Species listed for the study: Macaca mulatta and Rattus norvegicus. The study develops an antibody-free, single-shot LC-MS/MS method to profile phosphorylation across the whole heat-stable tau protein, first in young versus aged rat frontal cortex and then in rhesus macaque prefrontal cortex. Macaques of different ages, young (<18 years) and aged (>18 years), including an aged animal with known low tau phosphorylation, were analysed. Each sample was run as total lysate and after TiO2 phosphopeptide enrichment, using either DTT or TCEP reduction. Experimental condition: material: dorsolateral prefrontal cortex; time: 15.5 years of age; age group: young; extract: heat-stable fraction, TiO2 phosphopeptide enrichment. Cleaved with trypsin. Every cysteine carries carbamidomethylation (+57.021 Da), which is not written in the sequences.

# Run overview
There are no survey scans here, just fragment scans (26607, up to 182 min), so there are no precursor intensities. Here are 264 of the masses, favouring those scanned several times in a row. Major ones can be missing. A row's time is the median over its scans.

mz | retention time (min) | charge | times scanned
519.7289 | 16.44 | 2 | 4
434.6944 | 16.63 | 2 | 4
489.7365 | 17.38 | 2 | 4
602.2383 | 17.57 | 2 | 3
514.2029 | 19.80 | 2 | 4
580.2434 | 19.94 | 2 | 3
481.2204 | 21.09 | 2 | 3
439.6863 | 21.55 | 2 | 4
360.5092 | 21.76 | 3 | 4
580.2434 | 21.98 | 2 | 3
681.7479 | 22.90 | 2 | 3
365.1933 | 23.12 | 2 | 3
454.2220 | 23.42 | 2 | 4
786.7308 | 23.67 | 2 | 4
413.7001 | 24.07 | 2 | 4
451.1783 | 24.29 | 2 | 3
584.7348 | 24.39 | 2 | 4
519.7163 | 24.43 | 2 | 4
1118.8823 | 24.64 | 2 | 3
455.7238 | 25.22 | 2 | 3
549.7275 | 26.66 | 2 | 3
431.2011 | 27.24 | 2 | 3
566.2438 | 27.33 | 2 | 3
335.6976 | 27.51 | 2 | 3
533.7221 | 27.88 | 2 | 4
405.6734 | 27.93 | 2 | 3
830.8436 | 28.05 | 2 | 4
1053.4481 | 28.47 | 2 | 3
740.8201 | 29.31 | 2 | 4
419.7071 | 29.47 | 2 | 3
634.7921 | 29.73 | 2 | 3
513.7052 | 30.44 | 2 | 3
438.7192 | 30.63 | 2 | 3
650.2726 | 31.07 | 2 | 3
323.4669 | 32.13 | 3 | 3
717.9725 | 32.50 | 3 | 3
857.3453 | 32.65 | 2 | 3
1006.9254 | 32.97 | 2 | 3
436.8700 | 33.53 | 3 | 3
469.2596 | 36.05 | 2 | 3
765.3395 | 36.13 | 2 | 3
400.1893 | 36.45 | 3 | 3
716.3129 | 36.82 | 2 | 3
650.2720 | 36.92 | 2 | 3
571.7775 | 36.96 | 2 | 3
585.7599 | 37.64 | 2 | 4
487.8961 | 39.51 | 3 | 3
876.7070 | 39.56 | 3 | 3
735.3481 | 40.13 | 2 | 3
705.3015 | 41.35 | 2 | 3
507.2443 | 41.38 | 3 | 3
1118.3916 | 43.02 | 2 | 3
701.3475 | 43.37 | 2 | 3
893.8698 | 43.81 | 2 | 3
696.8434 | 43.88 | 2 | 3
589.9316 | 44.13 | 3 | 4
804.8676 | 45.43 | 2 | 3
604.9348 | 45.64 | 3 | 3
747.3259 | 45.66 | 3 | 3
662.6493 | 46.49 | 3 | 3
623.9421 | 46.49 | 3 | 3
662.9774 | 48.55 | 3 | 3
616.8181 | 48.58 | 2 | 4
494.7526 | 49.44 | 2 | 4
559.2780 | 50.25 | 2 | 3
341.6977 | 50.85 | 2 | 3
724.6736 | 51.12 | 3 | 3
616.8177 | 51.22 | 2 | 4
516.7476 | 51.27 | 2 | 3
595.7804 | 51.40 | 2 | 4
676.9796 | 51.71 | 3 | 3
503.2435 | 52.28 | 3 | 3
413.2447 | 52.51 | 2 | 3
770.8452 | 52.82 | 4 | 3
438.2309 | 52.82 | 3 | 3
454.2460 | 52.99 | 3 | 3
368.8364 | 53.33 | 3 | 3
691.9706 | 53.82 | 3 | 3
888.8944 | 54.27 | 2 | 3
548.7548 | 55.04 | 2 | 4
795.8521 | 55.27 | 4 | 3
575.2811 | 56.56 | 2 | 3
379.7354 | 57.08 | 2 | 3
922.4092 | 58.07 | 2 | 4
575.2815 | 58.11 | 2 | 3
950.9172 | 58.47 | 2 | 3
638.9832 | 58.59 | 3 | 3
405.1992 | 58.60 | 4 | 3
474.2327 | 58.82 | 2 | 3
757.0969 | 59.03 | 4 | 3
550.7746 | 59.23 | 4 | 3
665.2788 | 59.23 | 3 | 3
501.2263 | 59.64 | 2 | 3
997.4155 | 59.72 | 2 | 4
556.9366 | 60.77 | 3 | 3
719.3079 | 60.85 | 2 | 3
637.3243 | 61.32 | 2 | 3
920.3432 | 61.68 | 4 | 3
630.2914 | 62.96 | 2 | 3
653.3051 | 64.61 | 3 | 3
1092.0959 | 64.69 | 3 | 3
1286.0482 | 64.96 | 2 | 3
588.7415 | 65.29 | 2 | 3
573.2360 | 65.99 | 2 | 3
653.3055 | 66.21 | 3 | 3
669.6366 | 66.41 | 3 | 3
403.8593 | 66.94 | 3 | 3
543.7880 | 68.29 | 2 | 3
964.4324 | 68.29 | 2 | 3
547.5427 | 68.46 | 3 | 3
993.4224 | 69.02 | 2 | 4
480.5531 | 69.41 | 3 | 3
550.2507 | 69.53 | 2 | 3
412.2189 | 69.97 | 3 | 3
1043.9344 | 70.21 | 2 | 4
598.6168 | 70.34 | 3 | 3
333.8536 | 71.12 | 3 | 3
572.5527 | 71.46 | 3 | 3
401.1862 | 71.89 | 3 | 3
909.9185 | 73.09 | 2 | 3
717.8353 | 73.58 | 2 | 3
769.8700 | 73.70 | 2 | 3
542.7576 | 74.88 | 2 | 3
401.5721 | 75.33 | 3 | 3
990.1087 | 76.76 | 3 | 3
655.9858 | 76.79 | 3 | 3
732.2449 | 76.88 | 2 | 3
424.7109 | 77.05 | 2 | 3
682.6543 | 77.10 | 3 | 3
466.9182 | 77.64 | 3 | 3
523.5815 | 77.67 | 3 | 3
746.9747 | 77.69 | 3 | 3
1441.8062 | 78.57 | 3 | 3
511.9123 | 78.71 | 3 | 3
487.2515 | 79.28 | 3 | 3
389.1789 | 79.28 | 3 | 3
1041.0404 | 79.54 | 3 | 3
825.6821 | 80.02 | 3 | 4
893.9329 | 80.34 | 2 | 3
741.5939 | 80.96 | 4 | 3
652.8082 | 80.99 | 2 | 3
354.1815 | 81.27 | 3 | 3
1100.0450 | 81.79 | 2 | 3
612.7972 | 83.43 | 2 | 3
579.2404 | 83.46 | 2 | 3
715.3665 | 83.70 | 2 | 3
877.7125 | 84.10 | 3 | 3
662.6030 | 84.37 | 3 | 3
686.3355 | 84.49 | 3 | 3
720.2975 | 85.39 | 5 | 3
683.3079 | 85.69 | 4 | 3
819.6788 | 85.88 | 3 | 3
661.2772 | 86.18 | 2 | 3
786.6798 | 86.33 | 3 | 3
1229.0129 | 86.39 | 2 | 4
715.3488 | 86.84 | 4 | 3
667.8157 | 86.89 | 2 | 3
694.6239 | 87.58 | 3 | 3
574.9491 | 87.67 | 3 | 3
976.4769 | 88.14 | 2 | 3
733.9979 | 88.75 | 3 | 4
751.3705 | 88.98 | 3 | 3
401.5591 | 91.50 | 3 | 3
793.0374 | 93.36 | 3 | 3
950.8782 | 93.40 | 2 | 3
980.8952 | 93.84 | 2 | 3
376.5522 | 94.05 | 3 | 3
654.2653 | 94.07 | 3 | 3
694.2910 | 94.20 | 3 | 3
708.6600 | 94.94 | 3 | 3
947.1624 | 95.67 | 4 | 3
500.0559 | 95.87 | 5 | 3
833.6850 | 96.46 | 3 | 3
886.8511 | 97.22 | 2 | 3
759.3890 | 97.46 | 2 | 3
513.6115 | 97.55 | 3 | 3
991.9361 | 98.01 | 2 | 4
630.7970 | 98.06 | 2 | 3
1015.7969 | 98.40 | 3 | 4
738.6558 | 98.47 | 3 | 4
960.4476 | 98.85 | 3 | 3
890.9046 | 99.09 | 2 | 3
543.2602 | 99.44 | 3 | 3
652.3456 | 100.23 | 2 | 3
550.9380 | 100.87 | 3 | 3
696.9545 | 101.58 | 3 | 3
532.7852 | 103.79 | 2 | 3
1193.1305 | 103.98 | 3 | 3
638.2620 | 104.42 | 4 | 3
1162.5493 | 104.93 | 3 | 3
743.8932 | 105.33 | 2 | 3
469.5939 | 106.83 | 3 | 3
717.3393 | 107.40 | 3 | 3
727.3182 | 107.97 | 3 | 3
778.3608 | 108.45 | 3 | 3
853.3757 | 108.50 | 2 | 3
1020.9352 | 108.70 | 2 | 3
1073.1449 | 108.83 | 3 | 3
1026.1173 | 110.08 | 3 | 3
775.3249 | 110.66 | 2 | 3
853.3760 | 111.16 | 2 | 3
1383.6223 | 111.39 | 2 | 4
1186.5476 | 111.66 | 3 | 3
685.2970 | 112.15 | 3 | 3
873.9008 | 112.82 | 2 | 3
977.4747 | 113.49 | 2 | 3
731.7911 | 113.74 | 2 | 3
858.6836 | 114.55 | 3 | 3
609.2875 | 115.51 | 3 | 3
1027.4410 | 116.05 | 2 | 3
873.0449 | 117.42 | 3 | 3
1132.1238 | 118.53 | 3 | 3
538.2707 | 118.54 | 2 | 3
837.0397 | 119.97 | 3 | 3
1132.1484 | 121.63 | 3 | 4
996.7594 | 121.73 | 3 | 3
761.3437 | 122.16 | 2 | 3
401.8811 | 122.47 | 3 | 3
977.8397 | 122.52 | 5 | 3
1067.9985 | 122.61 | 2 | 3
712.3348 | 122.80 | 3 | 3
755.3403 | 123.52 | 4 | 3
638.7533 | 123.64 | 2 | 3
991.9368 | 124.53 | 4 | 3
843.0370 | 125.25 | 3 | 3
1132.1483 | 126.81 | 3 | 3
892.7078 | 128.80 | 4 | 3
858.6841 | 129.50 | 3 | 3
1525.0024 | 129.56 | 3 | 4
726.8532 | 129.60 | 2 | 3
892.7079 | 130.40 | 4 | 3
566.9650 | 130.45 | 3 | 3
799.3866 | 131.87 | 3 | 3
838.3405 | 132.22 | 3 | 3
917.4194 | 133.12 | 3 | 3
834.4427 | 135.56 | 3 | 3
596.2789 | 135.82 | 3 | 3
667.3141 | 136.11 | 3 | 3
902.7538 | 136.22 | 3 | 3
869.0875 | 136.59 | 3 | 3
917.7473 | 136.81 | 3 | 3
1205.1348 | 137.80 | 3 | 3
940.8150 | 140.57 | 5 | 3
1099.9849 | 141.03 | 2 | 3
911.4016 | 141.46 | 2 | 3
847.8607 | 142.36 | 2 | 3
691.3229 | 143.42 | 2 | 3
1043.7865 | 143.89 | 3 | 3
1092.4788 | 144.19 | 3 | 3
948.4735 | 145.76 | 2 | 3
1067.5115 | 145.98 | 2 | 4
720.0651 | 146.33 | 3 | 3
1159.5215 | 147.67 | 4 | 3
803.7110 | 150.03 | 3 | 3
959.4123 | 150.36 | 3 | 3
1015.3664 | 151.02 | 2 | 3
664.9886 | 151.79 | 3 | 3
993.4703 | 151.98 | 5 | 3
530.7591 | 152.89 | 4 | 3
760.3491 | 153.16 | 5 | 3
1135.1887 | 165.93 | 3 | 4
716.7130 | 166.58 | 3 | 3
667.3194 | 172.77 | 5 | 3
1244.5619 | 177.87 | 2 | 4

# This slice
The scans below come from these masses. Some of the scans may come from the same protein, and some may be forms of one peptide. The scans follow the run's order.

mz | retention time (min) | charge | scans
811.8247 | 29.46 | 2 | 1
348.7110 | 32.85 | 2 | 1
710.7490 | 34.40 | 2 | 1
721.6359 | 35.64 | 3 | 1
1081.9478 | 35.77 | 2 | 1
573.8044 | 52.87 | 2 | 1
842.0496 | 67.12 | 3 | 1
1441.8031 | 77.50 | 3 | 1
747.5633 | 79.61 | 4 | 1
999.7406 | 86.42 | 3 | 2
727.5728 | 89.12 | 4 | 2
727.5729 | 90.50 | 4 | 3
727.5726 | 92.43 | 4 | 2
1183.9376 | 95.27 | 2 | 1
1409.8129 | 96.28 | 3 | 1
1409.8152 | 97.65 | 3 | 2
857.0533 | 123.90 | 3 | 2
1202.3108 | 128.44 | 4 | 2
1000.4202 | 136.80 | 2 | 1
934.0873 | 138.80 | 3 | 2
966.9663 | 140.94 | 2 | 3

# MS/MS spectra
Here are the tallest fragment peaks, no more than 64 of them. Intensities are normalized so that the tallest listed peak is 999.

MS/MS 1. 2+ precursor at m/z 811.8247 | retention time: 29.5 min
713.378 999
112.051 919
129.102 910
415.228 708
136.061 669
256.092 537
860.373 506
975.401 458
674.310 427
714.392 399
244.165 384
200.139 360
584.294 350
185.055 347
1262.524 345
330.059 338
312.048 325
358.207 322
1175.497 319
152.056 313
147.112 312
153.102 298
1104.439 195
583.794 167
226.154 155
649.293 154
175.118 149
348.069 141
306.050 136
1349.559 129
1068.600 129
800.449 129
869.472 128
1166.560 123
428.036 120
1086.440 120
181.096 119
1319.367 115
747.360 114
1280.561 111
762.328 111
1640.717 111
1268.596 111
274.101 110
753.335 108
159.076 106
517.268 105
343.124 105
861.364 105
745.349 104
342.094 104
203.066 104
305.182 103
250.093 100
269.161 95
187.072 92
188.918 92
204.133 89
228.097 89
Match: DSASSAEDGEGSDGPGGK
Certainty: 99%
Next best: n/a
Fragment assignments: y1-H2O (129.102), y1 (147.112), b2-H2O (185.055), b2 (203.066), y2 (204.133), b3-H2O (256.092), b3 (274.101), b4-H2O (343.124), y4 (358.207), y5 (415.228), y8 (674.310), y10 (860.373), y11 (975.401), y12-H2O (1086.440), y12 (1104.439), y13 (1175.497), y14 (1262.524), y15 (1349.559)

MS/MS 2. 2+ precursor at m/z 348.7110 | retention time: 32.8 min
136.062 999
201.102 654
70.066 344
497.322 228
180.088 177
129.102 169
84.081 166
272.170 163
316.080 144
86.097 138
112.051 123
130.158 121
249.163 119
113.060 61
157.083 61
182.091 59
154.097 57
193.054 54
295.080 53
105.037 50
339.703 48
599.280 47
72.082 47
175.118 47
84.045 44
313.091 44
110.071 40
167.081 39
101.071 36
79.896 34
Match: KAAPGPR
Certainty: 30%
Next best: something else (confidence 70%)
Fragment assignments: P immonium (70.066), K-NH3 immonium (84.081), y1 (175.118), y2 (272.170), p-H2O++ (339.703)

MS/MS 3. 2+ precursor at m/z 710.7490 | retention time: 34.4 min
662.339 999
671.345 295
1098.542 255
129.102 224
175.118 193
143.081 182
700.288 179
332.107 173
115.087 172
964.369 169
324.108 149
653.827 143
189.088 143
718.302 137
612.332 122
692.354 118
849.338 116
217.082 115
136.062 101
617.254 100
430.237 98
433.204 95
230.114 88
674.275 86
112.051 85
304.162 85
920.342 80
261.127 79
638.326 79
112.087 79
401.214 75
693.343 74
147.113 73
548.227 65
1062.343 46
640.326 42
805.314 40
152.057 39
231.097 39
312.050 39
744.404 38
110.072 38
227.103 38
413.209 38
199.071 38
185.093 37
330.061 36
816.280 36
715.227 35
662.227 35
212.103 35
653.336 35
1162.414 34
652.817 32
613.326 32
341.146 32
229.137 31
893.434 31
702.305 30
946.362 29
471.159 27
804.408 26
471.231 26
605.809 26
Match: AASEDMTS(ph)DEER
Certainty: 98%
Next best: n/a
Fragment assignments: R-NH3 immonium (112.087), a2 (115.087), b2 (143.081), y1 (175.118), b3-H2O (212.103), b3 (230.114), y2 (304.162), int. SED (332.107), b4-H2O (341.146), y3 (433.204), y4 (548.227), y5-H3PO4 (617.254), y5 (715.227), y6-H3PO4 (718.302), y6 (816.280), y7-H3PO4 (849.338), y8-H3PO4 (964.369), y8 (1062.343)

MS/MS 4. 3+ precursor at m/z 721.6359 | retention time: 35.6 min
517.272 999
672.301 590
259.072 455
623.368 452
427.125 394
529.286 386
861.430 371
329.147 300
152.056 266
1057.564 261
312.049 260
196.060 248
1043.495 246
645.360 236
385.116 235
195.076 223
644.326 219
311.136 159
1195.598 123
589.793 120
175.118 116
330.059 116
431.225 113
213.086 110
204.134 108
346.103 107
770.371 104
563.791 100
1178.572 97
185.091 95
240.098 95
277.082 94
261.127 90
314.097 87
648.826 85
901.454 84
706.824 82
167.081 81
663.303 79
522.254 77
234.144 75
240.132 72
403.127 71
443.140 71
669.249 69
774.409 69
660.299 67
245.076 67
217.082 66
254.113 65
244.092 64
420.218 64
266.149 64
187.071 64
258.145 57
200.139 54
Match: EM(ox)SGSNETSS(ph)PVSEKPSASR
Certainty: 85%
Next best: EM(ox)SGSNETS(ph)SPVSEKPSASR (confidence 5%); EM(ox)SGSNET(ph)SSPVSEKPSASR (confidence 5%)
The doubt is over which residue is modified.
Fragment assignments for the leading candidate: y1 (175.118), b2-CH4SO (213.086), b2-H2O (259.072), b2 (277.082), b3-H2O (346.103), b4-H2O (403.127), y4 (420.218), y8++ (431.225), y5 (517.272), y10++ (529.286), y11-H3PO4++ (563.791), y6 (645.360), y13++ (706.824), y7 (774.409), y8 (861.430), y10 (1057.564)

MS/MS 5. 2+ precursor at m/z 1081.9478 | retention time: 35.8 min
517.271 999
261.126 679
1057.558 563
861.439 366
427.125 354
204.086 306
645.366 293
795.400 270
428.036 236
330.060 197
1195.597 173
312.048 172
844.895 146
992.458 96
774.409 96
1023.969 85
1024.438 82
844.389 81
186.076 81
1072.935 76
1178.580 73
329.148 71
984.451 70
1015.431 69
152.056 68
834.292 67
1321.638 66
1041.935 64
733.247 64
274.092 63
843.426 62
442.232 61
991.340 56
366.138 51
Same neutral mass as scan 4, at another charge and at about the same time. Recurring here: scan 4's y5, y6, y7, y8 and y10.
Match: EM(ox)SGSNETSS(ph)PVSEKPSASR
Certainty: 65%
Next best: EM(ox)SGSNET(ph)SSPVSEKPSASR (confidence 10%); EM(ox)SGSNETS(ph)SPVSEKPSASR (confidence 10%); EM(ox)S(ph)GSNETSSPVSEKPSASR (confidence 5%); something else (confidence 10%)
The doubt is over which residue is modified.
Fragment assignments for the leading candidate: y5 (517.271), y6 (645.366), b7-H2O (733.247), y7 (774.409), b8-H2O (834.292), y8-H2O (843.426), y8 (861.439), y10 (1057.558), p-H2O++ (1072.935)

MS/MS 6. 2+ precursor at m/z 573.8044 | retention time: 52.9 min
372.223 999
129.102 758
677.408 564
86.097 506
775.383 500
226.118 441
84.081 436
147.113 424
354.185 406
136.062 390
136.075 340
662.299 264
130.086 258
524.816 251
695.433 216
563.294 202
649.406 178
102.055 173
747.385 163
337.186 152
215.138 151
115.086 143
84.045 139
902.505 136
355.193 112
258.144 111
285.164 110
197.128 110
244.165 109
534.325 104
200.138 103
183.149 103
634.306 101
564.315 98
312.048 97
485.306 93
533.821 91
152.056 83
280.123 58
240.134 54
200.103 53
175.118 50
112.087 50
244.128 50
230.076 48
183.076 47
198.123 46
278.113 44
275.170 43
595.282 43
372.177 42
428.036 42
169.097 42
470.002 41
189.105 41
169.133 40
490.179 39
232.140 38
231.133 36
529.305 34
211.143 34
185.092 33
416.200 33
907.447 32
Match: RQS(ph)PLLPQK
Certainty: 99%
Next best: n/a
Fragment assignments: Q-NH3 immonium (84.045), K-NH3 immonium (84.081), L/I immonium (86.097), R-NH3 immonium (112.087), y1-H2O (129.102), y1-NH3 (130.086), y1 (147.113), int. PL-CO (183.149), int. PQ-CO (198.123), int. PL (211.143), int. PQ (226.118), y2-NH3 (258.144), y2 (275.170), b2 (285.164), b3-H3PO4 (354.185), y3-NH3 (355.193), y3 (372.223), y4 (485.306), p-H3PO4++ (524.816), a5 (634.306), b5 (662.299), b6-H3PO4 (677.408), a6 (747.385), b6 (775.383)

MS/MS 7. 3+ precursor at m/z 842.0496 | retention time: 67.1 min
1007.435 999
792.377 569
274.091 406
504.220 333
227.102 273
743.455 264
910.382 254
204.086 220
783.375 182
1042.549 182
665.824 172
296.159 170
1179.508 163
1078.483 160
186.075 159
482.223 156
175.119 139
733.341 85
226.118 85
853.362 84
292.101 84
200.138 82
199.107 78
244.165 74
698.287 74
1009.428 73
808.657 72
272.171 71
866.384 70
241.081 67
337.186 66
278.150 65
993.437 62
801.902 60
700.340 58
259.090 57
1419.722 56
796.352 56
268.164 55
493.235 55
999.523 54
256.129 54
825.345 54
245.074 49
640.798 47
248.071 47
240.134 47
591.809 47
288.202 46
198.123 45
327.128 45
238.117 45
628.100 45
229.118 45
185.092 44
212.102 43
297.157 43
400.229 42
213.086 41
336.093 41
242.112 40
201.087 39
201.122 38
Match: GEPPTPPS(ph)PAPAPAVAPGGSSESSSGR
Certainty: 85%
Next best: something else (confidence 15%)
Fragment assignments: y1 (175.119), int. PGG (212.102), int. APG (226.118), y5-H2O++ (238.117), int. APA (240.134), a3 (256.129), int. PAV (268.164), int. PPT-H2O (278.150), int. PPT (296.159), int. S(ph)PA (336.093), int. PAPA (337.186), b5 (482.223), y5 (493.235), y11++ (504.220), y9 (853.362), y10 (910.382), y11 (1007.435), b12 (1179.508), b16-H3PO4 (1419.722)

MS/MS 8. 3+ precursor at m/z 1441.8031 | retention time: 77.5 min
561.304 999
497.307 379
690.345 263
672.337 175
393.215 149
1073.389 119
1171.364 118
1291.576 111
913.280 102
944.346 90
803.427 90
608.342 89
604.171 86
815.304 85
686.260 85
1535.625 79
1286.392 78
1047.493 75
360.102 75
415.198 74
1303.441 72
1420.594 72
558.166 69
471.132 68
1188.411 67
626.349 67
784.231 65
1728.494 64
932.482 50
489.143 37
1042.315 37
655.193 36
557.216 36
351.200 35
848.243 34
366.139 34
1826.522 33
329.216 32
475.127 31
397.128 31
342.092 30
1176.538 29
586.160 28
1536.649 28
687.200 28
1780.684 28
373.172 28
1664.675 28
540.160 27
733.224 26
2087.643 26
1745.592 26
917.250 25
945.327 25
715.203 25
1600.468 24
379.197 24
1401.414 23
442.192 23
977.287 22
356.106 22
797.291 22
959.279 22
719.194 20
Match: KEDS(ph)DEEEEDDS(ph)EEDDEDDEDEDEDEDEIEPAVM(ox)K
Certainty: 99%
Next best: n/a
Fragment assignments: y3-CH4SO (329.216), int. EDD-H2O (342.092), int. EDD (360.102), b3 (373.172), y3 (393.215), int. PAVM(ox) (415.198), b4-H3PO4 (442.192), int. DDED (475.127), int. EEDD (489.143), y5-CH4SO (497.307), b4 (540.160), b5-H3PO4 (557.216), y5 (561.304), y6-CH4SO (626.349), b5 (655.193), y6-H2O (672.337), b6-H3PO4 (686.260), y6 (690.345), b6 (784.231), y7 (803.427), b7-H3PO4 (815.304), b7 (913.280), y8 (932.482), b8-H3PO4 (944.346), b8 (1042.315), y9 (1047.493), b9-H3PO4 (1073.389), b9 (1171.364), y10 (1176.538), b10-H3PO4 (1188.411), b10 (1286.392), y11 (1291.576), b11-H3PO4 (1303.441), b11 (1401.414), y12 (1420.594), y13 (1535.625), y14 (1664.675), b14-H3PO4 (1728.494), b14 (1826.522), b17-H3PO4 (2087.643)

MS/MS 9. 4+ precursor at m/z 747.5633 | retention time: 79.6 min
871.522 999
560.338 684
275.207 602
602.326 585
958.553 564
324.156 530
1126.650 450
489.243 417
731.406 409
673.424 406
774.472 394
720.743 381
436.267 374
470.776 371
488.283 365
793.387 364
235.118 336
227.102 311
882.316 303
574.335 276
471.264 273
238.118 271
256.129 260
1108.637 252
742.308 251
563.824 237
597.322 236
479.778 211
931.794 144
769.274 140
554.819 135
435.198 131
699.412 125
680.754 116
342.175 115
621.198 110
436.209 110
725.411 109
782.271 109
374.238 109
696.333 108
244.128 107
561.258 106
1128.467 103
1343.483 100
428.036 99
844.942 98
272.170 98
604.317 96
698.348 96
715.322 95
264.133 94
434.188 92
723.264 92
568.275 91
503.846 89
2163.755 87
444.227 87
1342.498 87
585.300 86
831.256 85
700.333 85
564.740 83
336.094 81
Match: AEPHS(ph)EDDSHDAS(ph)PPEPASPTIGLDKK
Certainty: 45%
Next best: AEPHSEDDS(ph)HDAS(ph)PPEPASPTIGLDKK (confidence 35%); AEPHS(ph)EDDS(ph)HDASPPEPASPTIGLDKK (confidence 10%)
The doubt is over which residue is modified.
Fragment assignments for the leading candidate: int. EP (227.102), int. PH (235.118), int. PAS-H2O (238.118), int. DK (244.128), int. PAS (256.129), y2 (275.207), int. PPE (324.156), int. AS(ph)P (336.094), b4 (435.198), y8++ (436.267), y9-H2O++ (470.776), y9-NH3++ (471.264), y9++ (479.778), y11-H2O++ (554.819), y5 (560.338), y11++ (563.824), int. PTIGLD (597.322), b16+++ (621.198), y6 (673.424), b13-H3PO4++ (720.743), y14++ (725.411), b14-H3PO4++ (769.274), y7 (774.472), y8 (871.522), b16-H3PO4++ (882.316), y9 (958.553), y11-H2O (1108.637), y11 (1126.650)

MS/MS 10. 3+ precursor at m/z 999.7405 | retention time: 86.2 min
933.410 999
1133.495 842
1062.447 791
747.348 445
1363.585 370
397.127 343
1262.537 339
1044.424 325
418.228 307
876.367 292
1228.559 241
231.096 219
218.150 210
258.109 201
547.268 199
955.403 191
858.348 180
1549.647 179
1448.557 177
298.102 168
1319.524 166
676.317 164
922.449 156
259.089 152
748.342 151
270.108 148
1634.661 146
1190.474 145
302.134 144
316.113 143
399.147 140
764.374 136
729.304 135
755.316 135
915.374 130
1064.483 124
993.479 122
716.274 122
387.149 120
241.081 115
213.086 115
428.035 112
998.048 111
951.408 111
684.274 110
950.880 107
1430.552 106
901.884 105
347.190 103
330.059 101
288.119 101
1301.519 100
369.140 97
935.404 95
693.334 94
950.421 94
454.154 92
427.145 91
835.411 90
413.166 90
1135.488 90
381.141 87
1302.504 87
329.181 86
Match: EGSSEKEEGEQEEGETEAEGEAEEAEAK
Certainty: 75%
Next best: something else (confidence 25%)
Fragment assignments: int. ET-H2O (213.086), y2 (218.150), int. ET (231.096), int. EQ (258.109), int. GET-H2O (270.108), int. GET (288.119), int. EEG-H2O (298.102), int. TEA (302.134), int. EEG (316.113), y3-H2O (329.181), y3 (347.190), int. EQE-H2O (369.140), int. EQE (387.149), y4 (418.228), y5 (547.268), y6 (676.317), b13-NH3++ (716.274), b7-H2O (729.304), y7 (747.348), b8-H2O (858.348), b8 (876.367), b9-H2O (915.374), y9 (933.410), b10-H2O (1044.424), y10 (1062.447), y11 (1133.495), b11 (1190.474), y12 (1262.537), b12-H2O (1301.519), b12-NH3 (1302.504), b12 (1319.524), y13 (1363.585), b13-H2O (1430.552), b13 (1448.557), y15 (1549.647), b15 (1634.661)

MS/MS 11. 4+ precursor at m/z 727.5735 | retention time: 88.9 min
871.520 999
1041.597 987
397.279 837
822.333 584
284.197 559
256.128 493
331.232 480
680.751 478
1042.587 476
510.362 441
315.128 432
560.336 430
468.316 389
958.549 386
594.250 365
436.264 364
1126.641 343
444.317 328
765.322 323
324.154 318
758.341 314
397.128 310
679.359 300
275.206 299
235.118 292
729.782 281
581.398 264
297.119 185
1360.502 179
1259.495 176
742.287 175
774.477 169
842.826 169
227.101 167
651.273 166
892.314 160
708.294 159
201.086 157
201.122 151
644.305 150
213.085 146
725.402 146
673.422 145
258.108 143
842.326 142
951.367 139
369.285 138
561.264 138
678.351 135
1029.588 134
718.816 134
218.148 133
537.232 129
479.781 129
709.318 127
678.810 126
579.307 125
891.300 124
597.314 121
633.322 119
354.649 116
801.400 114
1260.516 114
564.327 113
Match: AEPHSEDDSHDAS(ph)PPEPASPTIGLDKK
Certainty: 60%
Next best: AEPHSEDDS(ph)HDASPPEPASPTIGLDKK (confidence 20%); AEPHS(ph)EDDSHDASPPEPASPTIGLDKK (confidence 10%)
The doubt is over which residue is modified.
Fragment assignments for the leading candidate: b2 (201.086), int. PAS (256.128), y2 (275.206), int. IGL (284.197), int. PPE (324.154), y8++ (436.264), y9++ (479.781), y5 (560.336), b6 (651.273), y6 (673.422), b13-H3PO4++ (680.751), y14++ (725.402), y7 (774.477), b16-H3PO4++ (842.326), b16-H3PO4++ isotope (842.826), y8 (871.520), b16++ (891.300), y9 (958.549), y10 (1029.588), y11 (1126.641), b13-H3PO4 (1360.502)

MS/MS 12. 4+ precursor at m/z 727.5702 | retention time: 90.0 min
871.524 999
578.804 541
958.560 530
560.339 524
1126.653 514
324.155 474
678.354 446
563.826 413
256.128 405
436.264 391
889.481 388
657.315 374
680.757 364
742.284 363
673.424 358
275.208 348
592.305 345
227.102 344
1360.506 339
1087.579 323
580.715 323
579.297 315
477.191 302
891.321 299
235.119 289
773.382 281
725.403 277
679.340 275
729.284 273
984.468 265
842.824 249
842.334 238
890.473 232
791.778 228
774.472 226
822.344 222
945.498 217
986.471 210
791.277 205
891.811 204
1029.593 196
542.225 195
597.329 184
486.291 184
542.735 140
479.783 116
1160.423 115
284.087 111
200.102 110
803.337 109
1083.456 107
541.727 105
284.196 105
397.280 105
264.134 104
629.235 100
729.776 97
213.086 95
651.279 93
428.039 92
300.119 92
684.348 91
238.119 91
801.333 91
Match: AEPHSEDDSHDAS(ph)PPEPASPTIGLDKK
Certainty: 45%
Next best: AEPHS(ph)EDDSHDASPPEPASPTIGLDKK (confidence 25%); AEPHSEDDS(ph)HDASPPEPASPTIGLDKK (confidence 15%)
The doubt is over which residue is modified.
Fragment assignments for the leading candidate: int. PAS-H2O (238.119), int. PAS (256.128), y2 (275.208), int. IGL (284.196), int. PPE (324.155), y8++ (436.264), y9++ (479.783), y4-NH3 (486.291), y5 (560.339), y11++ (563.826), b6 (651.279), y6 (673.424), b13-H3PO4++ (680.757), y14++ (725.403), b14-H3PO4++ (729.284), y7 (774.472), b16-H3PO4++ (842.334), y8 (871.524), b16++ (891.321), y9 (958.560), y10 (1029.593), y11 (1126.653), b13-H3PO4 (1360.506)

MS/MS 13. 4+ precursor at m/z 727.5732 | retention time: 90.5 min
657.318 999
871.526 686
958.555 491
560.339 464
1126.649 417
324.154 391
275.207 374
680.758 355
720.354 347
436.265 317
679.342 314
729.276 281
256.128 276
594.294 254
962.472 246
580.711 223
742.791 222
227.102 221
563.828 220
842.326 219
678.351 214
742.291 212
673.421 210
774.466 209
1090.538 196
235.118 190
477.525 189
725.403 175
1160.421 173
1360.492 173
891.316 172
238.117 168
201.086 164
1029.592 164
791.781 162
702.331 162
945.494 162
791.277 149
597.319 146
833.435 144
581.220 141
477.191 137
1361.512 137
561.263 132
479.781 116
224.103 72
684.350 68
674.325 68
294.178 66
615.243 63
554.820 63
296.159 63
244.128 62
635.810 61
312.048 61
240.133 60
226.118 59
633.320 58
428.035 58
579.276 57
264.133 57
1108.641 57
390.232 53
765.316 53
Match: AEPHSEDDSHDAS(ph)PPEPASPTIGLDKK
Certainty: 50%
Next best: AEPHS(ph)EDDSHDASPPEPASPTIGLDKK (confidence 25%); AEPHSEDDS(ph)HDASPPEPASPTIGLDKK (confidence 10%)
The doubt is over which residue is modified.
Fragment assignments for the leading candidate: b2 (201.086), int. EP (227.102), int. PH (235.118), int. PAS-H2O (238.117), int. DK (244.128), int. PAS (256.128), y2 (275.207), int. PPE (324.154), y3 (390.232), y8++ (436.265), y9++ (479.781), y11-H2O++ (554.820), y5 (560.339), y11++ (563.828), int. PPEPAS (579.276), int. PTIGLD (597.319), y6 (673.421), b13-H3PO4++ (680.758), y14++ (725.403), b14-H3PO4++ (729.276), y7 (774.466), b16-H3PO4++ (842.326), y8 (871.526), b16++ (891.316), y9 (958.555), y10 (1029.592), y11-H2O (1108.641), y11 (1126.649), b13-H3PO4 (1360.492)

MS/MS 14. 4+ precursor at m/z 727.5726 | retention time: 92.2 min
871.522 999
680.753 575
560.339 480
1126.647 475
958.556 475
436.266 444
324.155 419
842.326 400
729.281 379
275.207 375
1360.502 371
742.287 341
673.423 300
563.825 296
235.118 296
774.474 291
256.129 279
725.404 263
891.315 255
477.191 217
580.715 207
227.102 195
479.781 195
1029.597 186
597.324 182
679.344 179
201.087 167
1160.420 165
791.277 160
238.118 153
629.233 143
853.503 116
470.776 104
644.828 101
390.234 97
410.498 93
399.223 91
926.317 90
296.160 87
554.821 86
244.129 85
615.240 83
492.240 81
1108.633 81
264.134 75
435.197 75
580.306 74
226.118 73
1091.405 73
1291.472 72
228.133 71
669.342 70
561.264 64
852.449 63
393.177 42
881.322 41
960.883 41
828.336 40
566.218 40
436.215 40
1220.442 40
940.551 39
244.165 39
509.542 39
Match: AEPHSEDDSHDAS(ph)PPEPASPTIGLDKK
Certainty: 90%
Next best: AEPHSEDDS(ph)HDASPPEPASPTIGLDKK (confidence 5%)
The doubt is over which residue is modified.
Fragment assignments for the leading candidate: b2 (201.087), int. EP (227.102), int. PH (235.118), int. PAS-H2O (238.118), int. DK (244.129), int. PAS (256.129), y2 (275.207), int. PPE (324.155), y3 (390.234), int. SPTI (399.223), b4 (435.197), y8++ (436.266), y9-H2O++ (470.776), y9++ (479.781), int. PPEPA (492.240), y11-H2O++ (554.821), y5 (560.339), y11++ (563.825), int. PHSED (566.218), int. PTIGLD (597.324), y6 (673.423), b13-H3PO4++ (680.753), y14++ (725.404), b14-H3PO4++ (729.281), y7 (774.474), b16-H3PO4++ (842.326), y8-H2O (853.503), y8 (871.522), b8 (881.322), b16++ (891.315), y9-H2O (940.551), y9 (958.556), y10 (1029.597), y11-H2O (1108.633), y11 (1126.647), b11 (1220.442), b12 (1291.472), b13-H3PO4 (1360.502)

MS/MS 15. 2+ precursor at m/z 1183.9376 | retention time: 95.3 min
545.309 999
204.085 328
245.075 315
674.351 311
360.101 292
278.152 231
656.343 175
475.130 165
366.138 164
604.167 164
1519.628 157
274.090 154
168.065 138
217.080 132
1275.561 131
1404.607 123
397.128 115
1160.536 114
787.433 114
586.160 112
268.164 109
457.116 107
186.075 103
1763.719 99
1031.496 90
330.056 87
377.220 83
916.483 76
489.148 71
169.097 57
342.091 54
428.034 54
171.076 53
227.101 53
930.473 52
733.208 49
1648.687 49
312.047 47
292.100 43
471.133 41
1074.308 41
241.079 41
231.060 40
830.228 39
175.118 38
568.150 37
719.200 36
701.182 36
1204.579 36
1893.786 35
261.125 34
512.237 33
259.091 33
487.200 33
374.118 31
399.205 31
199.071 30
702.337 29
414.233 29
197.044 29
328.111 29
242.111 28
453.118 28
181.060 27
Match: DEDDEDEDEDEDEIEPAVMK
Certainty: 99%
Next best: n/a
Fragment assignments: int. PA (169.097), a2 (217.080), int. EP (227.101), int. DD (231.060), b2 (245.075), y2-NH3 (261.125), int. PAV (268.164), y2 (278.152), b3-H2O (342.091), b3 (360.101), int. EDE (374.118), y3 (377.220), int. PAVM (399.205), b4-H2O (457.116), b4 (475.130), int. EDEI (487.200), y5 (545.309), b5-H2O (586.160), b5 (604.167), y6-H2O (656.343), y6 (674.351), b6-H2O (701.182), b6 (719.200), y7 (787.433), b7-H2O (830.228), y8 (916.483), y9 (1031.496), b9-H2O (1074.308), y10 (1160.536), y11 (1275.561), y12 (1404.607), y13 (1519.628), y14 (1648.687), y15 (1763.719)

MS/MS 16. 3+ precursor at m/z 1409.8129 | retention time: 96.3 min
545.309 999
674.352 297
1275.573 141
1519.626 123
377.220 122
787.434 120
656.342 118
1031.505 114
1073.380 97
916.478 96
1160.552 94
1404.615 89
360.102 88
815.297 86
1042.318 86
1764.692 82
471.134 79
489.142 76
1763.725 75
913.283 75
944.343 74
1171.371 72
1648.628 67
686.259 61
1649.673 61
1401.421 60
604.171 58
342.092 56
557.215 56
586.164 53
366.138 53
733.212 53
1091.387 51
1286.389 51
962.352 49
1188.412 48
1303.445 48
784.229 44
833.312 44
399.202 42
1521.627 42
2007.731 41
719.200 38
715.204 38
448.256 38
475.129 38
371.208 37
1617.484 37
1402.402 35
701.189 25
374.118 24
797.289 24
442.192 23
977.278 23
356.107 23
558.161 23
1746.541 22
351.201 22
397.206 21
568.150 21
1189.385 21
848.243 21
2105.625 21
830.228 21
Against scan 8, the neutral mass is about 95.97 Da lighter. Recurring here: that scan's b6, b7, b8, b9, b10 and b11.
Match: KEDS(ph)DEEEEDDSEEDDEDDEDEDEDEDEIEPAVMK
Certainty: 99%
Next best: n/a
Fragment assignments: int. EDD-H2O (342.092), int. DEE-H2O (356.107), int. EDD (360.102), int. DEE (374.118), y3 (377.220), int. EPAV (397.206), int. PAVM (399.202), b4-H3PO4 (442.192), y4 (448.256), int. DDED (475.129), int. EEDD (489.142), y5 (545.309), b5-H3PO4 (557.215), y6-H2O (656.342), y6 (674.352), b6-H3PO4 (686.259), b6 (784.229), y7 (787.434), b7-H3PO4 (815.297), b7 (913.283), y8 (916.478), b8-H3PO4 (944.343), y9 (1031.505), b8 (1042.318), b9-H3PO4 (1073.380), y10 (1160.552), b9 (1171.371), b10-H3PO4 (1188.412), y11 (1275.573), b10 (1286.389), b11-H3PO4 (1303.445), b11 (1401.421), y12 (1404.615), y13 (1519.626), b13 (1617.484), b14 (1746.541), y15 (1763.725), b17 (2105.625)

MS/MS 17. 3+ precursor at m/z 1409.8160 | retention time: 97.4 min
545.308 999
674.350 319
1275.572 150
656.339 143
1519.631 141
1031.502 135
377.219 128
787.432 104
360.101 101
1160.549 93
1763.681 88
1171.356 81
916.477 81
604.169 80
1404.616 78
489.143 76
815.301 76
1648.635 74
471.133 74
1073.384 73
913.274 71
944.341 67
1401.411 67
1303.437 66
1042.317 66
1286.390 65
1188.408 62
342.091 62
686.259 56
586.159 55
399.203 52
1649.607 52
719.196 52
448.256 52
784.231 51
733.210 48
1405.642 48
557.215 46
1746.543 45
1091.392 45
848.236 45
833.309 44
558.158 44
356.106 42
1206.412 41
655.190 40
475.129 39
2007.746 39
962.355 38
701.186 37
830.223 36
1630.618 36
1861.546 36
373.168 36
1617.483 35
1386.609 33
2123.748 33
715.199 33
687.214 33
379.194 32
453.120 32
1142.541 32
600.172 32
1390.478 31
Same precursor as scan 16. Recurring here: scan 16's y6, y7, y8, y9, y10, y11, y12 and y13.
Match: KEDS(ph)DEEEEDDSEEDDEDDEDEDEDEDEIEPAVMK
Certainty: 99%
Next best: n/a
Fragment assignments: int. EDD-H2O (342.091), int. EDD (360.101), b3 (373.168), y3 (377.219), int. PAVM (399.203), y4 (448.256), int. DDED (475.129), int. EEDD (489.143), y5 (545.308), b5-H3PO4 (557.215), b5 (655.190), y6-H2O (656.339), y6 (674.350), b6-H3PO4 (686.259), b6 (784.231), y7 (787.432), b7-H3PO4 (815.301), b7 (913.274), y8 (916.477), b8-H3PO4 (944.341), y9 (1031.502), b8 (1042.317), b9-H3PO4 (1073.384), y10-H2O (1142.541), y10 (1160.549), b9 (1171.356), b10-H3PO4 (1188.408), y11 (1275.572), b10 (1286.390), b11-H3PO4 (1303.437), y12-H2O (1386.609), b12-H3PO4 (1390.478), b11 (1401.411), y12 (1404.616), y13 (1519.631), b13 (1617.483), b14 (1746.543), y15 (1763.681), b15 (1861.546), y17 (2007.746)

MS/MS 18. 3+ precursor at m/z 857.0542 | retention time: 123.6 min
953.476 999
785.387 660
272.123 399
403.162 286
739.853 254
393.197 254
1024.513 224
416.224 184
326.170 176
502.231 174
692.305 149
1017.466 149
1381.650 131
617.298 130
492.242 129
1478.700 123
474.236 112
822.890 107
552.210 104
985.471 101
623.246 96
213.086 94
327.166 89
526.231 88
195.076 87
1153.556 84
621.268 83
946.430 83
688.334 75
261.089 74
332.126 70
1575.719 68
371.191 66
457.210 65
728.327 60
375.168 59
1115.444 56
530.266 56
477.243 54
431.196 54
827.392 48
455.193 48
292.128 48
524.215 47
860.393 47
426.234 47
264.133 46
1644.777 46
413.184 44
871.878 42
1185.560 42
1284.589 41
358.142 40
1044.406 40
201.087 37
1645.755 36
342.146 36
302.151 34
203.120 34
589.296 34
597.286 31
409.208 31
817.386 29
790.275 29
Match: AAEMVPDLPS(ph)PPMEAPAPASNPSGR
Certainty: 99%
Next best: n/a
Fragment assignments: int. AE (201.087), int. PD (213.086), int. EM (261.089), b3 (272.123), int. PDL (326.170), int. APAS (327.166), int. AEM (332.126), int. PME (358.142), a4 (375.168), y8++ (393.197), b4 (403.162), y4 (416.224), int. AEMV (431.196), int. PPME (455.193), int. EMVP (457.210), a5 (474.236), y10++ (477.243), b5 (502.231), int. PPMEA (526.231), y5 (530.266), y6 (617.298), y7 (688.334), y15++ (739.853), y8 (785.387), y17-H3PO4++ (822.890), b8 (827.392), y17++ (871.878), y10 (953.476), y20-H3PO4++ (985.471), y11 (1024.513), y12 (1153.556), y13 (1284.589), y14 (1381.650), y15 (1478.700), y17-H3PO4 (1644.777)

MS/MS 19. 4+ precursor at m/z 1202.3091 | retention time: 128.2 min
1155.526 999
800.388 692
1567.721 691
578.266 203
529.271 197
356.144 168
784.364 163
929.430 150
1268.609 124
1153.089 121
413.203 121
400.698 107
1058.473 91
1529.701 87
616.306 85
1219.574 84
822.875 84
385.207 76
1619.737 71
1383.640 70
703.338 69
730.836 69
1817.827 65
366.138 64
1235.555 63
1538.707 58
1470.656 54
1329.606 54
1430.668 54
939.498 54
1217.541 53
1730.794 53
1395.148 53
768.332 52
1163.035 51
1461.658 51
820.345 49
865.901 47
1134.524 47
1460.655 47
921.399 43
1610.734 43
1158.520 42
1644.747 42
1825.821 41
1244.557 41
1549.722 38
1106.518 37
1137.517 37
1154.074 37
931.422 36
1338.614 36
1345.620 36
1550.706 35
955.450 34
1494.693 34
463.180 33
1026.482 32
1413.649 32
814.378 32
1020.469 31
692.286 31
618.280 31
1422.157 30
Match: unidentified

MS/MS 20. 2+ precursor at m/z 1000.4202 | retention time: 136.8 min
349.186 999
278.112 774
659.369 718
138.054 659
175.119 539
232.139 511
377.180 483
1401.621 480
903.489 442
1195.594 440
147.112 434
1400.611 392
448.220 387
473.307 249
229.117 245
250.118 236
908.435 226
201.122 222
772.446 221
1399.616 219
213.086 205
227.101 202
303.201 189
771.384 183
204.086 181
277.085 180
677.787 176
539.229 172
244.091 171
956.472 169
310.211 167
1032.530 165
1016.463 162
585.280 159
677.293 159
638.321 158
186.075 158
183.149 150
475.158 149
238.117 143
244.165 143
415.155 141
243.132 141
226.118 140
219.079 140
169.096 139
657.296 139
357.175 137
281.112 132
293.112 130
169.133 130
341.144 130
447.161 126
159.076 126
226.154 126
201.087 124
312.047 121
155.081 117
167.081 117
Match: TGYES(ph)GEYEMLGEGLGVK via the M+1 peak
Certainty: 70%
Next best: TGY(ph)ESGEYEMLGEGLGVK via the M+1 peak (confidence 25%)
The doubt is over which residue is modified.
Fragment assignments for the leading candidate: y1 (147.112), b2 (159.076), int. GEG (244.091), y3 (303.201), int. LGEG (357.175), y5 (473.307), y7 (659.369), y8 (772.446), y9 (903.489), y10 (1032.530), y11 (1195.594)

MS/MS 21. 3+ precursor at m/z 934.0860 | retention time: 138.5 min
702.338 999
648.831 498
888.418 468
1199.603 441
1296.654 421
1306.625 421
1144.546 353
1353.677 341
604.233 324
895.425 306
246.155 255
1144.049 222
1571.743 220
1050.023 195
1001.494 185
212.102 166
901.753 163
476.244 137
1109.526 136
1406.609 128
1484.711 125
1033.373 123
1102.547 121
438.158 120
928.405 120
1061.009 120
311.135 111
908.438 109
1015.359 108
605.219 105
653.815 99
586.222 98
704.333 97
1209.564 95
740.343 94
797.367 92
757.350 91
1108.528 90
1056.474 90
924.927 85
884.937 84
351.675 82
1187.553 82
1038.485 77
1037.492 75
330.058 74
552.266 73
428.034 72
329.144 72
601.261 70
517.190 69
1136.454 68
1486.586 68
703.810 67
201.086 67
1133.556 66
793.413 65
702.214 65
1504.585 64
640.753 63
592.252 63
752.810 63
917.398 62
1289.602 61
Match: YPSPPM(ox)GSVS(ph)APNLPTAEDNLEYVR
Certainty: 35%
Next best: YPS(ph)PPM(ox)GSVSAPNLPTAEDNLEYVR (confidence 35%); YPSPPM(ox)GS(ph)VSAPNLPTAEDNLEYVR (confidence 15%)
The doubt is over which residue is modified.
Fragment assignments for the leading candidate: y11++ (653.815), y6 (793.413), y7 (908.438), p-NH3+++ (928.405), y8 (1037.492), y19++ (1056.474), y9 (1108.528), y10 (1209.564), y11-NH3 (1289.602), y11 (1306.625)

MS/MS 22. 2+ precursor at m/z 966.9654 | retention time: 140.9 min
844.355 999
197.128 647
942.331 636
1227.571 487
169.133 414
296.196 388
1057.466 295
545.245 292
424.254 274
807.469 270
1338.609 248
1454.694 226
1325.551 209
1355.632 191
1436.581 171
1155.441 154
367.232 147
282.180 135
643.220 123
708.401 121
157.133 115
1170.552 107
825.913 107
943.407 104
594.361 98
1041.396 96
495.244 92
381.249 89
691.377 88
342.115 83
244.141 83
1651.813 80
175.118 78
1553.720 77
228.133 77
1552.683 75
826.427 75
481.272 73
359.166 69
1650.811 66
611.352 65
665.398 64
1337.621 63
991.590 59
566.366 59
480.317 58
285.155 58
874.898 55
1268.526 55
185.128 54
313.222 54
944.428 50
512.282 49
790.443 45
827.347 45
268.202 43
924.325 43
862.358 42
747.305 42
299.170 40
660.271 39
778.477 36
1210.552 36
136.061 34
Match: AIPVVQGLNVPSDWDS(ph)R
Certainty: 99%
Next best: n/a
Fragment assignments: a2 (157.133), int. PV-CO (169.133), y1 (175.118), b2 (185.128), int. PV (197.128), int. VQ (228.133), y2-H3PO4 (244.141), b3 (282.180), int. VQG (285.155), int. PVV (296.196), int. QGL (299.170), y2 (342.115), y3-H3PO4 (359.166), b4 (381.249), int. PVVQ (424.254), b5 (480.317), int. PVVQG (481.272), y4-H3PO4 (545.245), int. PVVQGL (594.361), y4 (643.220), y5-H3PO4 (660.271), b7 (665.398), y6-H3PO4 (747.305), b8 (778.477), y15-H3PO4++ (825.913), y7-H3PO4 (844.355), y15++ (874.898), y7-H2O (924.325), y7 (942.331), b10 (991.590), y8 (1041.396), y9-H3PO4 (1057.466), y9 (1155.441), y10-H3PO4 (1170.552), y11-H3PO4 (1227.571), y10 (1268.526), y11 (1325.551), y12-H3PO4 (1355.632), y12-NH3 (1436.581), y13-H3PO4 (1454.694), y13 (1552.683), y15-H3PO4 (1650.811), y15-H3PO4 isotope (1651.813)

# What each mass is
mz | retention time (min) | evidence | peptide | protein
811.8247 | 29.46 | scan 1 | DSASSAEDGEGSDGPGGK | SAMD14
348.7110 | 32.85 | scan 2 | KAAPGPR (only a guess) | a variant or close relative of SRCIN1, if the peptide is right
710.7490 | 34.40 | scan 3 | AASEDMTS(ph)DEER | CIC
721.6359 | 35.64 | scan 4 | EM(ox)SGSNETSS(ph)PVSEKPSASR (site uncertain) | SRCIN1
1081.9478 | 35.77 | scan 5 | EM(ox)SGSNETSS(ph)PVSEKPSASR (site uncertain) | SRCIN1
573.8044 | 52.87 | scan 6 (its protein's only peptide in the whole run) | RQS(ph)PLLPQK | SET (rests on one peptide)
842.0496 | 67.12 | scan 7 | GEPPTPPS(ph)PAPAPAVAPGGSSESSSGR | CIC
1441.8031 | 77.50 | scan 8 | KEDS(ph)DEEEEDDS(ph)EEDDEDDEDEDEDEDEIEPAVM(ox)K | NCL
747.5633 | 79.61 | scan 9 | AEPHS(ph)EDDSHDAS(ph)PPEPASPTIGLDKK (site uncertain) | SAMD14
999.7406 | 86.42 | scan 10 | EGSSEKEEGEQEEGETEAEGEAEEAEAK (uncertain) | -
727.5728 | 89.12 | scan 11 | AEPHSEDDSHDAS(ph)PPEPASPTIGLDKK (site uncertain) | SAMD14
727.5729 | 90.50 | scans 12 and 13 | AEPHSEDDSHDAS(ph)PPEPASPTIGLDKK (site uncertain) | SAMD14
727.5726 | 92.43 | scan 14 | AEPHSEDDSHDAS(ph)PPEPASPTIGLDKK (site uncertain) | SAMD14
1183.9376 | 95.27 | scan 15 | DEDDEDEDEDEDEIEPAVMK | NCL
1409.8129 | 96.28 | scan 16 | KEDS(ph)DEEEEDDSEEDDEDDEDEDEDEDEIEPAVMK | NCL
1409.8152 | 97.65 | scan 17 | KEDS(ph)DEEEEDDSEEDDEDDEDEDEDEDEIEPAVMK | NCL
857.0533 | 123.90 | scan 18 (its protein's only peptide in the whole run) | AAEMVPDLPS(ph)PPMEAPAPASNPSGR | TOM1L2 (rests on one peptide)
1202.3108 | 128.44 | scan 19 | unassigned | -
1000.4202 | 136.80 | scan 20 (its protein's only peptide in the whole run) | TGYES(ph)GEYEMLGEGLGVK via the M+1 peak (site uncertain) | DCTN2 (rests on one peptide)
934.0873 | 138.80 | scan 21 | YPSPPM(ox)GSVS(ph)APNLPTAEDNLEYVR (site uncertain) | CRKL
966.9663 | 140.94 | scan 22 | AIPVVQGLNVPSDWDS(ph)R | SPP1

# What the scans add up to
- Scans 1, 9, 11, 12, 13 and 14: 2 peptides of Sterile alpha motif domain containing 14 (SAMD14, F7GTY9). These scans cover residues 44-61 and 152-178 of its 408 residues.
- Scans 3 and 7: 2 peptides of Protein capicua homolog (CIC, A0A1D5R6C9). These scans cover residues 1338-1349 and 2196-2222 of its 2517 residues.
- Scans 8, 15, 16 and 17: 2 peptides of Nucleolin (NCL, H9H3Z4). These scans cover residues 142-176 of its 711 residues.